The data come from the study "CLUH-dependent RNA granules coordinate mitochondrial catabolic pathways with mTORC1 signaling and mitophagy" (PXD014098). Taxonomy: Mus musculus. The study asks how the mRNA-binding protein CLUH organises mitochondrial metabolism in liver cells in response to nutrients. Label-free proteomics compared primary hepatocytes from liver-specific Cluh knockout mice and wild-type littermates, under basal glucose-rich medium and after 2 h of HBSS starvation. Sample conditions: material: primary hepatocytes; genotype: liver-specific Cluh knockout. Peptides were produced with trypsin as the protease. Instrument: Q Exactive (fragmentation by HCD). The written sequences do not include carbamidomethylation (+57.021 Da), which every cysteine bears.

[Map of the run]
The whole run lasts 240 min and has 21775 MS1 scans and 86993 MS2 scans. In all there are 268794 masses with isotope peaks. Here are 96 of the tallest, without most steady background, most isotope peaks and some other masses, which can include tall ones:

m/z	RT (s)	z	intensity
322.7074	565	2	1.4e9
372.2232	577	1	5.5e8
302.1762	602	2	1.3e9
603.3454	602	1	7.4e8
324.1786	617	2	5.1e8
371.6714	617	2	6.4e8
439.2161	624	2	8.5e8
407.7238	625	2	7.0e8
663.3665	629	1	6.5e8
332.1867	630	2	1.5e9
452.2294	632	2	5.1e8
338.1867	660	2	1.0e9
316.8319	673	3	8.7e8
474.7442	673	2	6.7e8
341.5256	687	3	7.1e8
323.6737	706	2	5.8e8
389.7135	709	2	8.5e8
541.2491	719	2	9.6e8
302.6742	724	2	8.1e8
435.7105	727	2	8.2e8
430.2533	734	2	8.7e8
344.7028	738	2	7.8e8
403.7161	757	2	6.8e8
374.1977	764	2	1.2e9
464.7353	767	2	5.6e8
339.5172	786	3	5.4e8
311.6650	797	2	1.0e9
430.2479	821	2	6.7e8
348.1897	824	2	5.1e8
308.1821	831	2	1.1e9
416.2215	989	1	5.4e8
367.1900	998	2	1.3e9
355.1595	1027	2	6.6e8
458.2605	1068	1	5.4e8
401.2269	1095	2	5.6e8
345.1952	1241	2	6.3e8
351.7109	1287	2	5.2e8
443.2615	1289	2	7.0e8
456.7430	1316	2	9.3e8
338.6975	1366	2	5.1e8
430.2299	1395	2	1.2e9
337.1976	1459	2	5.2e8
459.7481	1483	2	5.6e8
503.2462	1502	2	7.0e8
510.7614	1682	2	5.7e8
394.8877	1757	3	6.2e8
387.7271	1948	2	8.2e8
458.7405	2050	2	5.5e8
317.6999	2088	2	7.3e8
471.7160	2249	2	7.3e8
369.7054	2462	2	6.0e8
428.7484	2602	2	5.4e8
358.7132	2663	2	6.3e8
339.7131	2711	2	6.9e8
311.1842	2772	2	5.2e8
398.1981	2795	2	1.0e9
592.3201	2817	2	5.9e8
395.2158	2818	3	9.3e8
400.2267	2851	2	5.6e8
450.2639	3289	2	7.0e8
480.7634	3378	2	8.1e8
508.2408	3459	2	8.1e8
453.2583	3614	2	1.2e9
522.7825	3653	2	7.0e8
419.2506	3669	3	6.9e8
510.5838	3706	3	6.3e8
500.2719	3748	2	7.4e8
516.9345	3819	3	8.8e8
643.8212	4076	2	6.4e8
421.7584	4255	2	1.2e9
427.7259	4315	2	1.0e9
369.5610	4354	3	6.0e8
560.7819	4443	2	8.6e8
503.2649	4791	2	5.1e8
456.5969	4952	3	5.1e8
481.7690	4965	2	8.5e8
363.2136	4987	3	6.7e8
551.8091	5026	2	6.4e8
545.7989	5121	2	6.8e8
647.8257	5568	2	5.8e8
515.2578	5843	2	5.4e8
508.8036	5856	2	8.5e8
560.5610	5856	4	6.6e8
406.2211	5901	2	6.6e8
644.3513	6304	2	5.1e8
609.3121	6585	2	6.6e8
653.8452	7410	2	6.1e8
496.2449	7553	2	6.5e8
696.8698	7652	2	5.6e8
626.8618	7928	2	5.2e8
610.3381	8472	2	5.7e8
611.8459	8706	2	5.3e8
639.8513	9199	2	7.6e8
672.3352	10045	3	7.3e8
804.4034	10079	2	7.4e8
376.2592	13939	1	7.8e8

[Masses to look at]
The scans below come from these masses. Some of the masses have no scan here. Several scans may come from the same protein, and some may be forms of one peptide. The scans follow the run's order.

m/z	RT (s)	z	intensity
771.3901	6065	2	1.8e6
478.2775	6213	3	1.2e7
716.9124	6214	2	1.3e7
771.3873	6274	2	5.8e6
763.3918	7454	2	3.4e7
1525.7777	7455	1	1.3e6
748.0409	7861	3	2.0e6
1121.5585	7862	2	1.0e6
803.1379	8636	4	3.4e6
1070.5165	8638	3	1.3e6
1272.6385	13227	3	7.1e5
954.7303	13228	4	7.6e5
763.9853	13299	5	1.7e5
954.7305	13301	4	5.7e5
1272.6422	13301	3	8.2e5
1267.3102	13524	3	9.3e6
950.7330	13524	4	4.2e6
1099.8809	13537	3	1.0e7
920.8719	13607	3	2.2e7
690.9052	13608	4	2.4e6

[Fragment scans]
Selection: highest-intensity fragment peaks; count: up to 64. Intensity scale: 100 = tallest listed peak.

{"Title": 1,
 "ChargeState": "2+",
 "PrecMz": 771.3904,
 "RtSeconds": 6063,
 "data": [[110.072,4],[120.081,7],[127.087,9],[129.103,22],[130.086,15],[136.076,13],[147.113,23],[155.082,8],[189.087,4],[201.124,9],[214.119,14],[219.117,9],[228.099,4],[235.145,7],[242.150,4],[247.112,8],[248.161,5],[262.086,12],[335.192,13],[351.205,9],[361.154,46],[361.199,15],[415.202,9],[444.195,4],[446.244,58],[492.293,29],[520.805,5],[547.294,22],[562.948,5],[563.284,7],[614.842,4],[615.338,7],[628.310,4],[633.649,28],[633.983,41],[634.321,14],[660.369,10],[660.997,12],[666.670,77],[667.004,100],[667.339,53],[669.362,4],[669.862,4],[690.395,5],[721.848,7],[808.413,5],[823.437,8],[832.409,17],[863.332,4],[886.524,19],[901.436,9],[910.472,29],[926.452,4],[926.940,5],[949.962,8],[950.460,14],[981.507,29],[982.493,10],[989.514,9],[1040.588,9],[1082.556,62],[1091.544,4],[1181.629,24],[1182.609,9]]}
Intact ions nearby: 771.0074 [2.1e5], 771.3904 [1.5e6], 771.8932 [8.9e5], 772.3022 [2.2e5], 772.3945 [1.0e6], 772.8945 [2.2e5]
Likeliest peptide: VNM[Oxidation]VTASYITPAMK
Confidence in the match: near certain, 99%
Other contenders: none
From: Alpha-aminoadipic semialdehyde synthase, mitochondrial (Aass, Q99K67)
Annotation: 129.10 -> y1-H2O, 130.09 -> y1-NH3, 136.08 -> imm(Y), 147.11 -> y1, 214.12 -> b2, 361.15 -> b3, 446.24 -> y4, 547.29 -> y5, 660.37 -> y6, 721.85 -> y13(2+), 823.44 -> y7, 910.47 -> y8, 981.51 -> y9, 1082.56 -> y10, 1181.63 -> y11

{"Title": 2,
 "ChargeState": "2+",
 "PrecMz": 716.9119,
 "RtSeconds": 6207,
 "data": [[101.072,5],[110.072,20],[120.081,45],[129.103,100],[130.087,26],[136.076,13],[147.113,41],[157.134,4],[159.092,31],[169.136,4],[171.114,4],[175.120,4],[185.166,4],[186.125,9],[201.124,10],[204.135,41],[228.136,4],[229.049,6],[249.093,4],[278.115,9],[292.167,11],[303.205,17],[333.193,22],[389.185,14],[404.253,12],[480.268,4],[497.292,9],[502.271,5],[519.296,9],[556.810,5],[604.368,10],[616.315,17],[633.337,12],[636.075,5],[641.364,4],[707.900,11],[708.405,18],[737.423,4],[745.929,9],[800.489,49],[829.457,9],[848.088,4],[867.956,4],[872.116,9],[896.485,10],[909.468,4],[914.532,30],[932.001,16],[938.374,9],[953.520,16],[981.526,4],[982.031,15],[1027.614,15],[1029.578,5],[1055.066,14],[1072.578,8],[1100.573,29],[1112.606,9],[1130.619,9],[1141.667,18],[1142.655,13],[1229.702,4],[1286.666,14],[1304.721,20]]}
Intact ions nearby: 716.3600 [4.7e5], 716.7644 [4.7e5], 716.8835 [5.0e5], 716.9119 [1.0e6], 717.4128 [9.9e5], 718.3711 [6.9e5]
Likeliest peptide: KYNINPVSLTVGK
Confidence in the match: near certain, 99%
Other contenders: none
From: Alpha-aminoadipic semialdehyde synthase, mitochondrial (Aass, Q99K67)
Annotation: 129.10 -> y1-H2O, 130.09 -> y1-NH3, 136.08 -> imm(Y), 147.11 -> y1, 186.13 -> y2-H2O, 201.12 -> int SL, 204.14 -> y2, 228.14 -> int NI, 278.12 -> int YN, 292.17 -> b2, 303.21 -> y3, 389.19 -> b3-NH3, 404.25 -> y4, 502.27 -> b4-NH3, 519.30 -> b4, 556.81 -> b10-H2O(2+), 604.37 -> y6, 616.32 -> b5-NH3, 633.34 -> b5, 707.90 -> parent-H2O(2+), 708.41 -> parent-NH3(2+), 800.49 -> y8, 829.46 -> b7, 914.53 -> y9, 1027.61 -> y10, 1029.58 -> b9, 1112.61 -> b10-H2O, 1130.62 -> b10, 1141.67 -> y11, 1229.70 -> b11, 1304.72 -> y12

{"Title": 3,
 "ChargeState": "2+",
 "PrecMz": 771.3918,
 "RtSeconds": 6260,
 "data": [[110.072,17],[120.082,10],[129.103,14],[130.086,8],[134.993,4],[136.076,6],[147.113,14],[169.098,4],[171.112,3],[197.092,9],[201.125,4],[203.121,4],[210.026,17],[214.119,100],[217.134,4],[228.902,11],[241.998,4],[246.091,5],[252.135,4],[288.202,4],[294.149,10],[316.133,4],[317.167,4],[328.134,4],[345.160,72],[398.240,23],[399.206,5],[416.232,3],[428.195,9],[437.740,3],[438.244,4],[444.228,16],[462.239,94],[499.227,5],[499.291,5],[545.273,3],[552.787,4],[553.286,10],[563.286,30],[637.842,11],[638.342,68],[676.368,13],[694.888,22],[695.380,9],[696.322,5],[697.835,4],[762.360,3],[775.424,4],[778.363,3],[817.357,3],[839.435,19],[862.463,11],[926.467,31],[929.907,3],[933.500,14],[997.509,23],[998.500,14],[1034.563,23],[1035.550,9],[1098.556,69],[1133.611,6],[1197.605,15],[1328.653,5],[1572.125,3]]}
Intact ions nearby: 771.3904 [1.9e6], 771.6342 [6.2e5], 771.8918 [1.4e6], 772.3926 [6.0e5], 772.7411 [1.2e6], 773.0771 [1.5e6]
Likeliest peptide: VNMVTASYITPAM[Oxidation]K
Confidence in the match: near certain, 99%
Other contenders: none
From: Alpha-aminoadipic semialdehyde synthase, mitochondrial (Aass, Q99K67)
Annotation: 129.10 -> y1-H2O, 130.09 -> y1-NH3, 136.08 -> imm(Y), 147.11 -> y1, 169.10 -> int PA, 197.09 -> b2-NH3, 201.13 -> int VT, 214.12 -> b2, 246.09 -> int NM, 294.15 -> y2, 316.13 -> int PAM[Oxidation], 317.17 -> a3, 328.13 -> b3-NH3, 345.16 -> b3, 398.24 -> y4-CH4SO, 416.23 -> a4, 444.23 -> b4, 462.24 -> y4, 499.29 -> y5-CH4SO, 545.27 -> b5, 563.29 -> y5, 676.37 -> y6, 839.44 -> y7, 862.46 -> y8-CH4SO, 926.47 -> y8, 933.50 -> y9-CH4SO, 997.51 -> y9, 1098.56 -> y10, 1328.65 -> y12

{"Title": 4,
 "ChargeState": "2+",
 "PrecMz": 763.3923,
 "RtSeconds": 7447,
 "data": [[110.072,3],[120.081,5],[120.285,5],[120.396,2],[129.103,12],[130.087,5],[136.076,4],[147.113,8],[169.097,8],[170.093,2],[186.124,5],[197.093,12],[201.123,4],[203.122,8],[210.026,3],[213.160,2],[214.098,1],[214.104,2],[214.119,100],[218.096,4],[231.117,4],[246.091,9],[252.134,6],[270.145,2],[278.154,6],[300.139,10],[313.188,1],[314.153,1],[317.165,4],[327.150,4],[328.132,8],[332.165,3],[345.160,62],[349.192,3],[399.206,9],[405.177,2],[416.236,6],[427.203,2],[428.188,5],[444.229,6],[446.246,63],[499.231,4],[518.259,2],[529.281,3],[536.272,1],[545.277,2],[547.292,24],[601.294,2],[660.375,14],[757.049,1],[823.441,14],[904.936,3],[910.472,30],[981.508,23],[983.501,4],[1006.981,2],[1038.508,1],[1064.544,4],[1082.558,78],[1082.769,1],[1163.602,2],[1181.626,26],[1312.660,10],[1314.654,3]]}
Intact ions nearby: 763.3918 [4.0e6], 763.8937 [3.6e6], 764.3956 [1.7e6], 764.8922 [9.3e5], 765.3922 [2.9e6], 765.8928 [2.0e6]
Compared with scan 1, this peptide measures about 16.00 Da lighter. Recurring here: scan 1's y4, y5, y6, y7, y8, y9, y10 and y11. Shifted by that mass: that scan's b3 to 345.16.
Likeliest peptide: VNMVTASYITPAMK
Confidence in the match: near certain, 99%
Other contenders: none
From: Alpha-aminoadipic semialdehyde synthase, mitochondrial (Aass, Q99K67)
Annotation: 129.10 -> y1-H2O, 130.09 -> y1-NH3, 136.08 -> imm(Y), 147.11 -> y1, 169.10 -> int PA, 186.12 -> a2, 197.09 -> b2-NH3, 201.12 -> int VT, 203.12 -> int MV-CO, 214.12 -> b2, 218.10 -> int NM-CO, 231.12 -> int MV, 246.09 -> int NM, 252.13 -> int TPA-H2O, 270.15 -> int TPA, 278.15 -> y2, 300.14 -> int PAM, 317.17 -> a3, 327.15 -> b3-H2O, 328.13 -> b3-NH3, 332.17 -> y3-NH3, 345.16 -> b3, 349.19 -> y3, 416.24 -> a4, 427.20 -> b4-NH3, 444.23 -> b4, 446.25 -> y4, 529.28 -> y5-H2O, 545.28 -> b5, 547.29 -> y5, 660.38 -> y6, 823.44 -> y7, 910.47 -> y8, 981.51 -> y9, 1064.54 -> y10-H2O, 1082.56 -> y10, 1181.63 -> y11, 1312.66 -> y12

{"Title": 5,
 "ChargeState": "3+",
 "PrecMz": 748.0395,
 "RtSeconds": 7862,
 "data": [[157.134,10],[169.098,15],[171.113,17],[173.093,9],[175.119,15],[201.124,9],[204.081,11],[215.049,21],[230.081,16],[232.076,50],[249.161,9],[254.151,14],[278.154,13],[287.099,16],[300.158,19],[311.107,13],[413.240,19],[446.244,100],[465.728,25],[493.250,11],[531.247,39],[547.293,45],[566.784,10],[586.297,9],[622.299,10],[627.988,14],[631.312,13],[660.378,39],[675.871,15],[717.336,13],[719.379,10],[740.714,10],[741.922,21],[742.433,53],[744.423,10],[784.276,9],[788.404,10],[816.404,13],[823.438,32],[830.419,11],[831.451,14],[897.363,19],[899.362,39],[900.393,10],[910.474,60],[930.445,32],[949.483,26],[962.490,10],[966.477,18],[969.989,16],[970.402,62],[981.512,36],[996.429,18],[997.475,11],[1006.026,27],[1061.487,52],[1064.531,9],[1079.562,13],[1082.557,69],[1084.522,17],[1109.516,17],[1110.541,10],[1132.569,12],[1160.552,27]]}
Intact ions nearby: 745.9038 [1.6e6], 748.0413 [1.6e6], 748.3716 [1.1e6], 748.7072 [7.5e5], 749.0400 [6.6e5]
Against scan 4, the neutral mass is about 716.33 Da heavier. The peaks in common include that scan's y2, y4, y5, y6, y7, y8, y9 and y10. Moved by the same mass: that scan's b2 to 930.45 (b8 here), b3 to 1061.49 (b9 here), b4 to 1160.55 (b10 here).
Likeliest peptide: ACIESRVNMVTASYITPAMK
Confidence in the match: near certain, 99%
Other contenders: none
From: Alpha-aminoadipic semialdehyde synthase, mitochondrial (Aass, Q99K67)
Annotation: 169.10 -> int PA, 173.09 -> int TA, 201.12 -> int VT, 204.08 -> a2, 232.08 -> b2, 278.15 -> y2, 446.24 -> y4, 465.73 -> b8(2+), 531.25 -> b9(2+), 547.29 -> y5, 622.30 -> b11-H2O(2+), 631.31 -> b11(2+), 660.38 -> y6, 717.34 -> b6, 816.40 -> b7, 823.44 -> y7, 910.47 -> y8, 930.45 -> b8, 949.48 -> y17(2+), 981.51 -> y9, 1006.03 -> y18(2+), 1061.49 -> b9, 1082.56 -> y10, 1132.57 -> a10, 1160.55 -> b10

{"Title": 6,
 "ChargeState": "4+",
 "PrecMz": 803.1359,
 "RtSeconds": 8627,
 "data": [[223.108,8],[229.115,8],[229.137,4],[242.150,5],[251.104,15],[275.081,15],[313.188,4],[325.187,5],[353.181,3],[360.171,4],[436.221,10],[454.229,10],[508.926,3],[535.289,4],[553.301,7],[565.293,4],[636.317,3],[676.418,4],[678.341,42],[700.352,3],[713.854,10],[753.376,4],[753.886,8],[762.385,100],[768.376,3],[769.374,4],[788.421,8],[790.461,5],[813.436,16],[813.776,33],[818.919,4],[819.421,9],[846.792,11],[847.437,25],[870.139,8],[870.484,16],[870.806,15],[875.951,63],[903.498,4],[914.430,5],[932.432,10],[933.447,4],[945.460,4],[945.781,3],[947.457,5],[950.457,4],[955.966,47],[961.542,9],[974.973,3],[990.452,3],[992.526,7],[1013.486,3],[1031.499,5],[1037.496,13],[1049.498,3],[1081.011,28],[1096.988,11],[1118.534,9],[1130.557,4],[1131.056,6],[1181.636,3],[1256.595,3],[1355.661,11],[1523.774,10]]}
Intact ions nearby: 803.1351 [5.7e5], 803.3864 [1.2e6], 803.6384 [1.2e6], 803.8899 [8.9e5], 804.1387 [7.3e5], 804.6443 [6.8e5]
Likeliest peptide: ELGATVESYVSYCGGLPAPEHSDNPLRYK
Confidence in the match: near certain, 99%
Other contenders: none
From: Alpha-aminoadipic semialdehyde synthase, mitochondrial (Aass, Q99K67)
Annotation: 223.11 -> int SY-CO, 242.15 -> int LGA, 251.10 -> int SY, 275.08 -> int CGG, 325.19 -> int NPL, 353.18 -> b4-H2O, 454.23 -> b5-H2O, 553.30 -> b6-H2O, 565.29 -> y9(2+), 676.42 -> y5, 678.34 -> y11(2+), 700.35 -> b7, 713.85 -> y12(2+), 753.38 -> y13-H2O(2+), 762.39 -> y13(2+), 769.37 -> b8-H2O, 790.46 -> y6, 818.92 -> y14(2+), 847.44 -> y15(2+), 875.95 -> y16(2+), 932.43 -> b9-H2O, 947.46 -> y17-NH3(2+), 950.46 -> b9, 955.97 -> y17(2+), 992.53 -> y8, 1031.50 -> b10-H2O, 1037.50 -> y18(2+), 1049.50 -> b10, 1081.01 -> y19(2+), 1118.53 -> b11-H2O, 1130.56 -> y20(2+), 1131.06 -> y20(2+) isotope, 1355.66 -> y11, 1523.77 -> y13

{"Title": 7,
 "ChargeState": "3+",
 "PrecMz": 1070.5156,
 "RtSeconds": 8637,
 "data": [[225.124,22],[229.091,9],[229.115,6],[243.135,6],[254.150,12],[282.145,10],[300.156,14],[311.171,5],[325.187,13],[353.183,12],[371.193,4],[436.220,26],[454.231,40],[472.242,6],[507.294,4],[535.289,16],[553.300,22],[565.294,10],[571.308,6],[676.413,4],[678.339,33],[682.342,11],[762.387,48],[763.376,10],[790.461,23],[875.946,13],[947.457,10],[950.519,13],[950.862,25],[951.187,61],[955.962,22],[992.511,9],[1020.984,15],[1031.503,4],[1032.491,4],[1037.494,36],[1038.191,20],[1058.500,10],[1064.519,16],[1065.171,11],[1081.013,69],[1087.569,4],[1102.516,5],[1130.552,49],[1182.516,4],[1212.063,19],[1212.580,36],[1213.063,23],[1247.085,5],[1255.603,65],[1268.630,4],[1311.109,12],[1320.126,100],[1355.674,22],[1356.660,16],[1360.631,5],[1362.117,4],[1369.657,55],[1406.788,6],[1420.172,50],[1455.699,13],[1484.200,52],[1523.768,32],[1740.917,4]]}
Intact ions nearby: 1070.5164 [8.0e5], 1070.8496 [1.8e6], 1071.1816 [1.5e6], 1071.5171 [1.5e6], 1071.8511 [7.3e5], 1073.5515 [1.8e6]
The same neutral mass as scan 6, in a different charge state and at about the same time. Shared peaks include that scan's y11(2+), y13, y13(2+), y16(2+), y17(2+), y18(2+), y19(2+) and y20(2+).
Likeliest peptide: ELGATVESYVSYCGGLPAPEHSDNPLRYK
Confidence in the match: near certain, 99%
Other contenders: none
From: Alpha-aminoadipic semialdehyde synthase, mitochondrial (Aass, Q99K67)
Annotation: 225.12 -> b2-H2O, 243.14 -> b2, 282.15 -> b3-H2O, 300.16 -> b3, 325.19 -> int NPL, 353.18 -> b4-H2O, 371.19 -> b4, 454.23 -> b5-H2O, 472.24 -> b5, 553.30 -> b6-H2O, 565.29 -> y9(2+), 571.31 -> b6, 676.41 -> y5, 678.34 -> y11(2+), 682.34 -> b7-H2O, 762.39 -> y13(2+), 790.46 -> y6, 875.95 -> y16(2+), 947.46 -> y17-NH3(2+), 955.96 -> y17(2+), 992.51 -> y8, 1031.50 -> b10-H2O, 1037.49 -> y18(2+), 1064.52 -> parent-H2O(3+), 1081.01 -> y19(2+), 1130.55 -> y20(2+), 1212.06 -> y21(2+), 1247.09 -> y22-NH3(2+), 1255.60 -> y22(2+), 1311.11 -> y23-H2O(2+), 1320.13 -> y23(2+), 1355.67 -> y11, 1360.63 -> y24-H2O(2+), 1369.66 -> y24(2+), 1420.17 -> y25(2+), 1455.70 -> y26(2+), 1484.20 -> y27(2+), 1523.77 -> y13

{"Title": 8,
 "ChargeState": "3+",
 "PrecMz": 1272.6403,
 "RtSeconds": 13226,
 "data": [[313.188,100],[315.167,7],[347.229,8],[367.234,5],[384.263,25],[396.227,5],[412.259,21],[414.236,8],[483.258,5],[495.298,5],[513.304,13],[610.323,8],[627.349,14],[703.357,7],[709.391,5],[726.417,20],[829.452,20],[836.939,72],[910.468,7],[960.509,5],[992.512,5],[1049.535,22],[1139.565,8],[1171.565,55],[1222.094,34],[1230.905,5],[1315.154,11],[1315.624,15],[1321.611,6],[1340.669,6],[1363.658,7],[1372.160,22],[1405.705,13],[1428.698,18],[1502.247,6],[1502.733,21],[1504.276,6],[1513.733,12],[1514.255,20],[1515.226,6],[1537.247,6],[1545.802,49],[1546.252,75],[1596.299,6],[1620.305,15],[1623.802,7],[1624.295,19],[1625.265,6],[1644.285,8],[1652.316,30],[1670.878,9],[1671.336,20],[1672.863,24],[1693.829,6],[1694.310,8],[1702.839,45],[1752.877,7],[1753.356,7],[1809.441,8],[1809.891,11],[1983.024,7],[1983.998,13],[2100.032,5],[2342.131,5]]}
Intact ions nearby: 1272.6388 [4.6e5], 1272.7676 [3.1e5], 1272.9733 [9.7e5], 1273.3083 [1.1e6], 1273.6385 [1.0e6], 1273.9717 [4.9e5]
Likeliest peptide: VVNVTGGVSFLNSVTPM[Oxidation]DYFPGLNLEGYPNRDSIK
Confidence in the match: near certain, 99%
Other contenders: none
From: Alpha-aminoadipic semialdehyde synthase, mitochondrial (Aass, Q99K67)
Annotation: 313.19 -> b3, 315.17 -> int NVT, 347.23 -> y3, 384.26 -> a4, 412.26 -> b4, 414.24 -> int VNVT, 495.30 -> b5-H2O, 513.30 -> b5, 610.32 -> b7-NH3, 627.35 -> b7, 703.36 -> y12(2+), 709.39 -> b8-NH3, 726.42 -> b8, 829.45 -> y7, 836.94 -> y15(2+), 910.47 -> y16(2+), 960.51 -> b10, 992.51 -> y8, 1049.54 -> y9, 1139.57 -> y20-CH4SO(2+), 1171.57 -> y20(2+), 1222.09 -> y21(2+), 1315.15 -> y23(2+), 1363.66 -> y24-NH3(2+), 1372.16 -> y24(2+), 1405.71 -> y12, 1428.70 -> y25(2+), 1502.25 -> y26(2+), 1537.25 -> y27-NH3(2+), 1620.31 -> y30-CH4SO(2+), 1623.80 -> y29(2+), 1624.30 -> y29(2+) isotope, 1652.32 -> y30(2+), 1672.86 -> y15, 1693.83 -> y31-H2O(2+), 1694.31 -> y31-NH3(2+), 1702.84 -> y31(2+), 1983.02 -> y17, 2342.13 -> y20

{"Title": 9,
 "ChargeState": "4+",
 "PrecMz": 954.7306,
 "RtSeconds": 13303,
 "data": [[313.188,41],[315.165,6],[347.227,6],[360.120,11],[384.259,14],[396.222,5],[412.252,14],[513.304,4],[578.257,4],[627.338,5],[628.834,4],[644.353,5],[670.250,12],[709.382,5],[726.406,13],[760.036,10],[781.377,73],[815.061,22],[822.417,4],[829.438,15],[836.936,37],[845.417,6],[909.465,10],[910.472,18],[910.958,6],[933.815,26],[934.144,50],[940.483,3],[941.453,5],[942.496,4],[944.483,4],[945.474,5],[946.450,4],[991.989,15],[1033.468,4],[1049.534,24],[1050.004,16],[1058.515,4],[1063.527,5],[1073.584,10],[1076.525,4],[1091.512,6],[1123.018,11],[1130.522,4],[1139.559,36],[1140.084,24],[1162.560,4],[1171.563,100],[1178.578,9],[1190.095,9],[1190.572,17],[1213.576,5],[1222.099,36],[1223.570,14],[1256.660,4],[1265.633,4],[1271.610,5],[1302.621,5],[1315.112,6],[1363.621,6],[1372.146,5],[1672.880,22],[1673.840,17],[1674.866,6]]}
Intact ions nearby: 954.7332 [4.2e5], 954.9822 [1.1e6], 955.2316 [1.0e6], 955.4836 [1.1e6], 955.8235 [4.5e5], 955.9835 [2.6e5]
Same neutral mass as scan 8, in a different charge state. Shared peaks include scan 8's y7, y9, y15, y15(2+), y16(2+), y20(2+), y21(2+) and y24(2+).
Likeliest peptide: VVNVTGGVSFLNSVTPM[Oxidation]DYFPGLNLEGYPNRDSIK
Confidence in the match: near certain, 99%
Other contenders: none
From: Alpha-aminoadipic semialdehyde synthase, mitochondrial (Aass, Q99K67)
Annotation: 313.19 -> b3, 315.17 -> int NVT, 347.23 -> y3, 360.12 -> int PM[Oxidation]D, 384.26 -> a4, 412.25 -> b4, 513.30 -> b5, 627.34 -> b7, 670.25 -> int PM[Oxidation]DYF, 709.38 -> b8-NH3, 726.41 -> b8, 781.38 -> y20(3+), 815.06 -> y21(3+), 829.44 -> y7, 836.94 -> y15(2+), 910.47 -> y16(2+), 942.50 -> b10-H2O, 991.99 -> y17(2+), 1049.53 -> y9, 1073.58 -> b11, 1123.02 -> y19(2+), 1139.56 -> y20-CH4SO(2+), 1162.56 -> y20-H2O(2+), 1171.56 -> y20(2+), 1178.58 -> y10, 1213.58 -> y21-NH3(2+), 1222.10 -> y21(2+), 1256.66 -> b13-H2O, 1271.61 -> y22(2+), 1315.11 -> y23(2+), 1363.62 -> y24-NH3(2+), 1372.15 -> y24(2+), 1672.88 -> y15

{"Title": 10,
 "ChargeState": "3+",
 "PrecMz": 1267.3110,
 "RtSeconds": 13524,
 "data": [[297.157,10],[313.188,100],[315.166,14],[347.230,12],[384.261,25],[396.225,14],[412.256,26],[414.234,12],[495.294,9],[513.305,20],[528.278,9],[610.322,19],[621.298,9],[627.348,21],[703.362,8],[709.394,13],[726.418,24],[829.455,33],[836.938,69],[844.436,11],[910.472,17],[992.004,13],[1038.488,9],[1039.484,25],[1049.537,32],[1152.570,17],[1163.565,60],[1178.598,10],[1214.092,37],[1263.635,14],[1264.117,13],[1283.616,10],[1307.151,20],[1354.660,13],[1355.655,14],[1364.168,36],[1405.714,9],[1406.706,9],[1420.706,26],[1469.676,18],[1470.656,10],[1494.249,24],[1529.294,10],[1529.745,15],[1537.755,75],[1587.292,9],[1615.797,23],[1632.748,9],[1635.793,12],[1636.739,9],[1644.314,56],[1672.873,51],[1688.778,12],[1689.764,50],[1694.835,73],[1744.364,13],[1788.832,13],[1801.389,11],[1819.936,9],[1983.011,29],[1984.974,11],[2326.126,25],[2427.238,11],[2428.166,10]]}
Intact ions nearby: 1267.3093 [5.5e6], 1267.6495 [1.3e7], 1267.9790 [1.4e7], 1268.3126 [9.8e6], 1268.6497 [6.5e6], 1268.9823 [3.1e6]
Relative to scan 9, the neutral mass is about 15.98 Da lighter. The peaks in common include that scan's b8, y3, y7, y9, y15, y15(2+), y16(2+) and y17(2+). Shifted by that mass, divided by the ion's charge: that scan's y20(2+) to 1163.57, y21(2+) to 1214.09, y22(2+) to 1263.64, y24(2+) to 1364.17.
Likeliest peptide: VVNVTGGVSFLNSVTPMDYFPGLNLEGYPNRDSIK
Confidence in the match: near certain, 99%
Other contenders: none
From: Alpha-aminoadipic semialdehyde synthase, mitochondrial (Aass, Q99K67)
Annotation: 297.16 -> int NVT-H2O, 313.19 -> b3, 315.17 -> int NVT, 347.23 -> y3, 384.26 -> a4, 412.26 -> b4, 414.23 -> int VNVT, 495.29 -> b5-H2O, 513.31 -> b5, 610.32 -> b7-NH3, 627.35 -> b7, 703.36 -> y12(2+), 709.39 -> b8-NH3, 726.42 -> b8, 829.46 -> y7, 836.94 -> y15(2+), 910.47 -> y16(2+), 992.00 -> y17(2+), 1049.54 -> y9, 1163.57 -> y20(2+), 1214.09 -> y21(2+), 1263.64 -> y22(2+), 1307.15 -> y23(2+), 1355.66 -> y24-NH3(2+), 1364.17 -> y24(2+), 1405.71 -> y12, 1406.71 -> y12 isotope, 1420.71 -> y25(2+), 1494.25 -> y26(2+), 1537.76 -> y27(2+), 1587.29 -> y28(2+), 1615.80 -> y29(2+), 1635.79 -> y30-NH3(2+), 1644.31 -> y30(2+), 1672.87 -> y15, 1694.84 -> y31(2+), 1744.36 -> y32(2+), 1801.39 -> y33(2+), 1819.94 -> y16, 1983.01 -> y17, 2326.13 -> y20

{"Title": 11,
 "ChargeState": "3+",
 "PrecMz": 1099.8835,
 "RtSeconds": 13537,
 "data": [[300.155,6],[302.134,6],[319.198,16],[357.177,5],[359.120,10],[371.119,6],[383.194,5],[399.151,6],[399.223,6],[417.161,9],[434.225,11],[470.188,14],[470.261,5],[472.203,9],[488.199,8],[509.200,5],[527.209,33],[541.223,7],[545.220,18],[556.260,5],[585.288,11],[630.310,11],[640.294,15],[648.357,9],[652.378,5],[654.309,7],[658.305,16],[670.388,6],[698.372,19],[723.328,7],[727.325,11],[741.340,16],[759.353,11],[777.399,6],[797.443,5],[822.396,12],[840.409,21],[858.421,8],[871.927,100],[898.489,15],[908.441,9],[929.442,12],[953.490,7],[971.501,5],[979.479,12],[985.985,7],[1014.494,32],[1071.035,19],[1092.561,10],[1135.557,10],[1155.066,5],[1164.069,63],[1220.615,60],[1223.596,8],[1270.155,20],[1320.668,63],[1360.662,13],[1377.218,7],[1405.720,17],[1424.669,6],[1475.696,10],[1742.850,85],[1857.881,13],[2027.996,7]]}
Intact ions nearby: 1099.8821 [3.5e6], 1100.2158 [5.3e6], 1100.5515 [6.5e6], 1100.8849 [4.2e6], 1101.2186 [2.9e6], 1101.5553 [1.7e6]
Likeliest peptide: SVDDAGITVIGELGLDPGLDHMLAMETIDTAK
Confidence in the match: near certain, 99%
Other contenders: none
From: Alpha-aminoadipic semialdehyde synthase, mitochondrial (Aass, Q99K67)
Annotation: 300.16 -> int IGE, 302.13 -> b3, 319.20 -> y3, 357.18 -> int DAGI, 359.12 -> int DDAG, 383.19 -> int GLDP, 399.15 -> b4-H2O, 399.22 -> int VIGE, 417.16 -> b4, 434.23 -> y4, 470.19 -> b5-H2O, 488.20 -> b5, 527.21 -> b6-H2O, 545.22 -> b6, 630.31 -> a7, 640.29 -> b7-H2O, 648.36 -> y6, 658.31 -> b7, 741.34 -> b8-H2O, 759.35 -> b8, 777.40 -> y7, 840.41 -> b9-H2O, 858.42 -> b9, 871.93 -> y16(2+), 908.44 -> y8, 929.44 -> y17(2+), 953.49 -> b10-H2O, 971.50 -> b10, 979.48 -> y9, 985.99 -> y18(2+), 1014.49 -> y19(2+), 1071.04 -> y20(2+), 1092.56 -> y10, 1135.56 -> y21(2+), 1155.07 -> y22-H2O(2+), 1164.07 -> y22(2+), 1220.62 -> y23(2+), 1223.60 -> y11, 1270.16 -> y24(2+), 1320.67 -> y25(2+), 1360.66 -> y12, 1377.22 -> y26(2+), 1405.72 -> y27(2+), 1475.70 -> y13, 1742.85 -> y16, 1857.88 -> y17, 2028.00 -> y19

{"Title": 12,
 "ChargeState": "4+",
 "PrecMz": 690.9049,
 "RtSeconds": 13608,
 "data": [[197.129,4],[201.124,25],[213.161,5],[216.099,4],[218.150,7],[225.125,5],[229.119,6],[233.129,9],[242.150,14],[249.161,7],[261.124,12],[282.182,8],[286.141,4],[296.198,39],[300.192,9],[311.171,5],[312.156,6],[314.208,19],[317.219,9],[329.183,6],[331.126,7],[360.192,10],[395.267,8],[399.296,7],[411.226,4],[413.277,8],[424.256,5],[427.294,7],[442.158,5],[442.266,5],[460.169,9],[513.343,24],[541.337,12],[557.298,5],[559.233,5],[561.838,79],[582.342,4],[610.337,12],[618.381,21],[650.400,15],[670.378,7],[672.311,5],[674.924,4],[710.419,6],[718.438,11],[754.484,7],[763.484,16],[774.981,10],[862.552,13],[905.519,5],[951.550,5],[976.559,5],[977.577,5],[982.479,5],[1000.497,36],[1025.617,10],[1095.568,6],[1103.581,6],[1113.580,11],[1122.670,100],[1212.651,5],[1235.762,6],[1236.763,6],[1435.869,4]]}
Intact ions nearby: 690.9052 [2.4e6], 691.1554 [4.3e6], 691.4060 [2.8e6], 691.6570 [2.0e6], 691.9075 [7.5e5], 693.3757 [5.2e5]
Likeliest peptide: LQSLVESQDLVISLLPYVLHPVVAK
Confidence in the match: near certain, 99%
Other contenders: none
From: Alpha-aminoadipic semialdehyde synthase, mitochondrial (Aass, Q99K67)
Annotation: 197.13 -> int PV, 201.12 -> y2-NH3, 213.16 -> int LV, 216.10 -> int QS, 218.15 -> y2, 225.13 -> b2-NH3, 229.12 -> int VE, 233.13 -> int PY-CO, 242.15 -> b2, 261.12 -> int PY, 296.20 -> int PVV, 300.19 -> y3-NH3, 311.17 -> b3-H2O, 312.16 -> b3-NH3, 314.21 -> int ISL, 317.22 -> y3, 329.18 -> b3, 331.13 -> int SQD, 360.19 -> int PYV, 413.28 -> int LVIS, 424.26 -> b4-H2O, 427.29 -> int ISLL, 442.27 -> b4, 460.17 -> int ESQD, 513.34 -> y5, 541.34 -> b5, 561.84 -> y10(2+), 610.34 -> int PYVLH, 618.38 -> y11(2+), 650.40 -> y6, 670.38 -> b6, 674.92 -> y12(2+), 718.44 -> y13(2+), 763.48 -> y7, 774.98 -> y14(2+), 862.55 -> y8, 982.48 -> b9-H2O, 1000.50 -> b9, 1025.62 -> y9, 1095.57 -> b10-H2O, 1113.58 -> b10, 1122.67 -> y10, 1212.65 -> b11, 1235.76 -> y11, 1236.76 -> y11 isotope, 1435.87 -> y13

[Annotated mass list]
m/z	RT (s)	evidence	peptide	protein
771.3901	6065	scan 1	VNM[Oxidation]VTASYITPAMK	Aass
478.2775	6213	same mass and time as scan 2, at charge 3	KYNINPVSLTVGK	Aass
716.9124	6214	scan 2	KYNINPVSLTVGK	Aass
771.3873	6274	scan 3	VNMVTASYITPAM[Oxidation]K	Aass
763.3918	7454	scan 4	VNMVTASYITPAMK	Aass
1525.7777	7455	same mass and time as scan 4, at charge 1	VNMVTASYITPAMK	Aass
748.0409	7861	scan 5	ACIESRVNMVTASYITPAMK	Aass
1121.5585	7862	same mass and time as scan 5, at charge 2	ACIESRVNMVTASYITPAMK	Aass
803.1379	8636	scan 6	ELGATVESYVSYCGGLPAPEHSDNPLRYK	Aass
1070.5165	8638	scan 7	ELGATVESYVSYCGGLPAPEHSDNPLRYK	Aass
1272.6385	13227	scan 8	VVNVTGGVSFLNSVTPM[Oxidation]DYFPGLNLEGYPNRDSIK	Aass
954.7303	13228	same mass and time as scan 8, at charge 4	VVNVTGGVSFLNSVTPM[Oxidation]DYFPGLNLEGYPNRDSIK	Aass
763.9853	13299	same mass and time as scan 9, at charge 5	VVNVTGGVSFLNSVTPM[Oxidation]DYFPGLNLEGYPNRDSIK	Aass
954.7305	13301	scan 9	VVNVTGGVSFLNSVTPM[Oxidation]DYFPGLNLEGYPNRDSIK	Aass
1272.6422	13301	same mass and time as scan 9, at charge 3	VVNVTGGVSFLNSVTPM[Oxidation]DYFPGLNLEGYPNRDSIK	Aass
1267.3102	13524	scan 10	VVNVTGGVSFLNSVTPMDYFPGLNLEGYPNRDSIK	Aass
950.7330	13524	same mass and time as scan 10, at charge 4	VVNVTGGVSFLNSVTPMDYFPGLNLEGYPNRDSIK	Aass
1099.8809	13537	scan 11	SVDDAGITVIGELGLDPGLDHMLAMETIDTAK	Aass
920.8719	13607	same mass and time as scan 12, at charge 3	LQSLVESQDLVISLLPYVLHPVVAK	Aass
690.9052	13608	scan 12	LQSLVESQDLVISLLPYVLHPVVAK	Aass

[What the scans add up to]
- Scans 1, 2, 3, 4, 5, 6, 7, 8, 9, 10, 11 and 12: 7 peptides of Alpha-aminoadipic semialdehyde synthase, mitochondrial (Aass, Q99K67). These scans cover residues 523-535, 540-584, 589-649 and 673-707 of its 926 residues.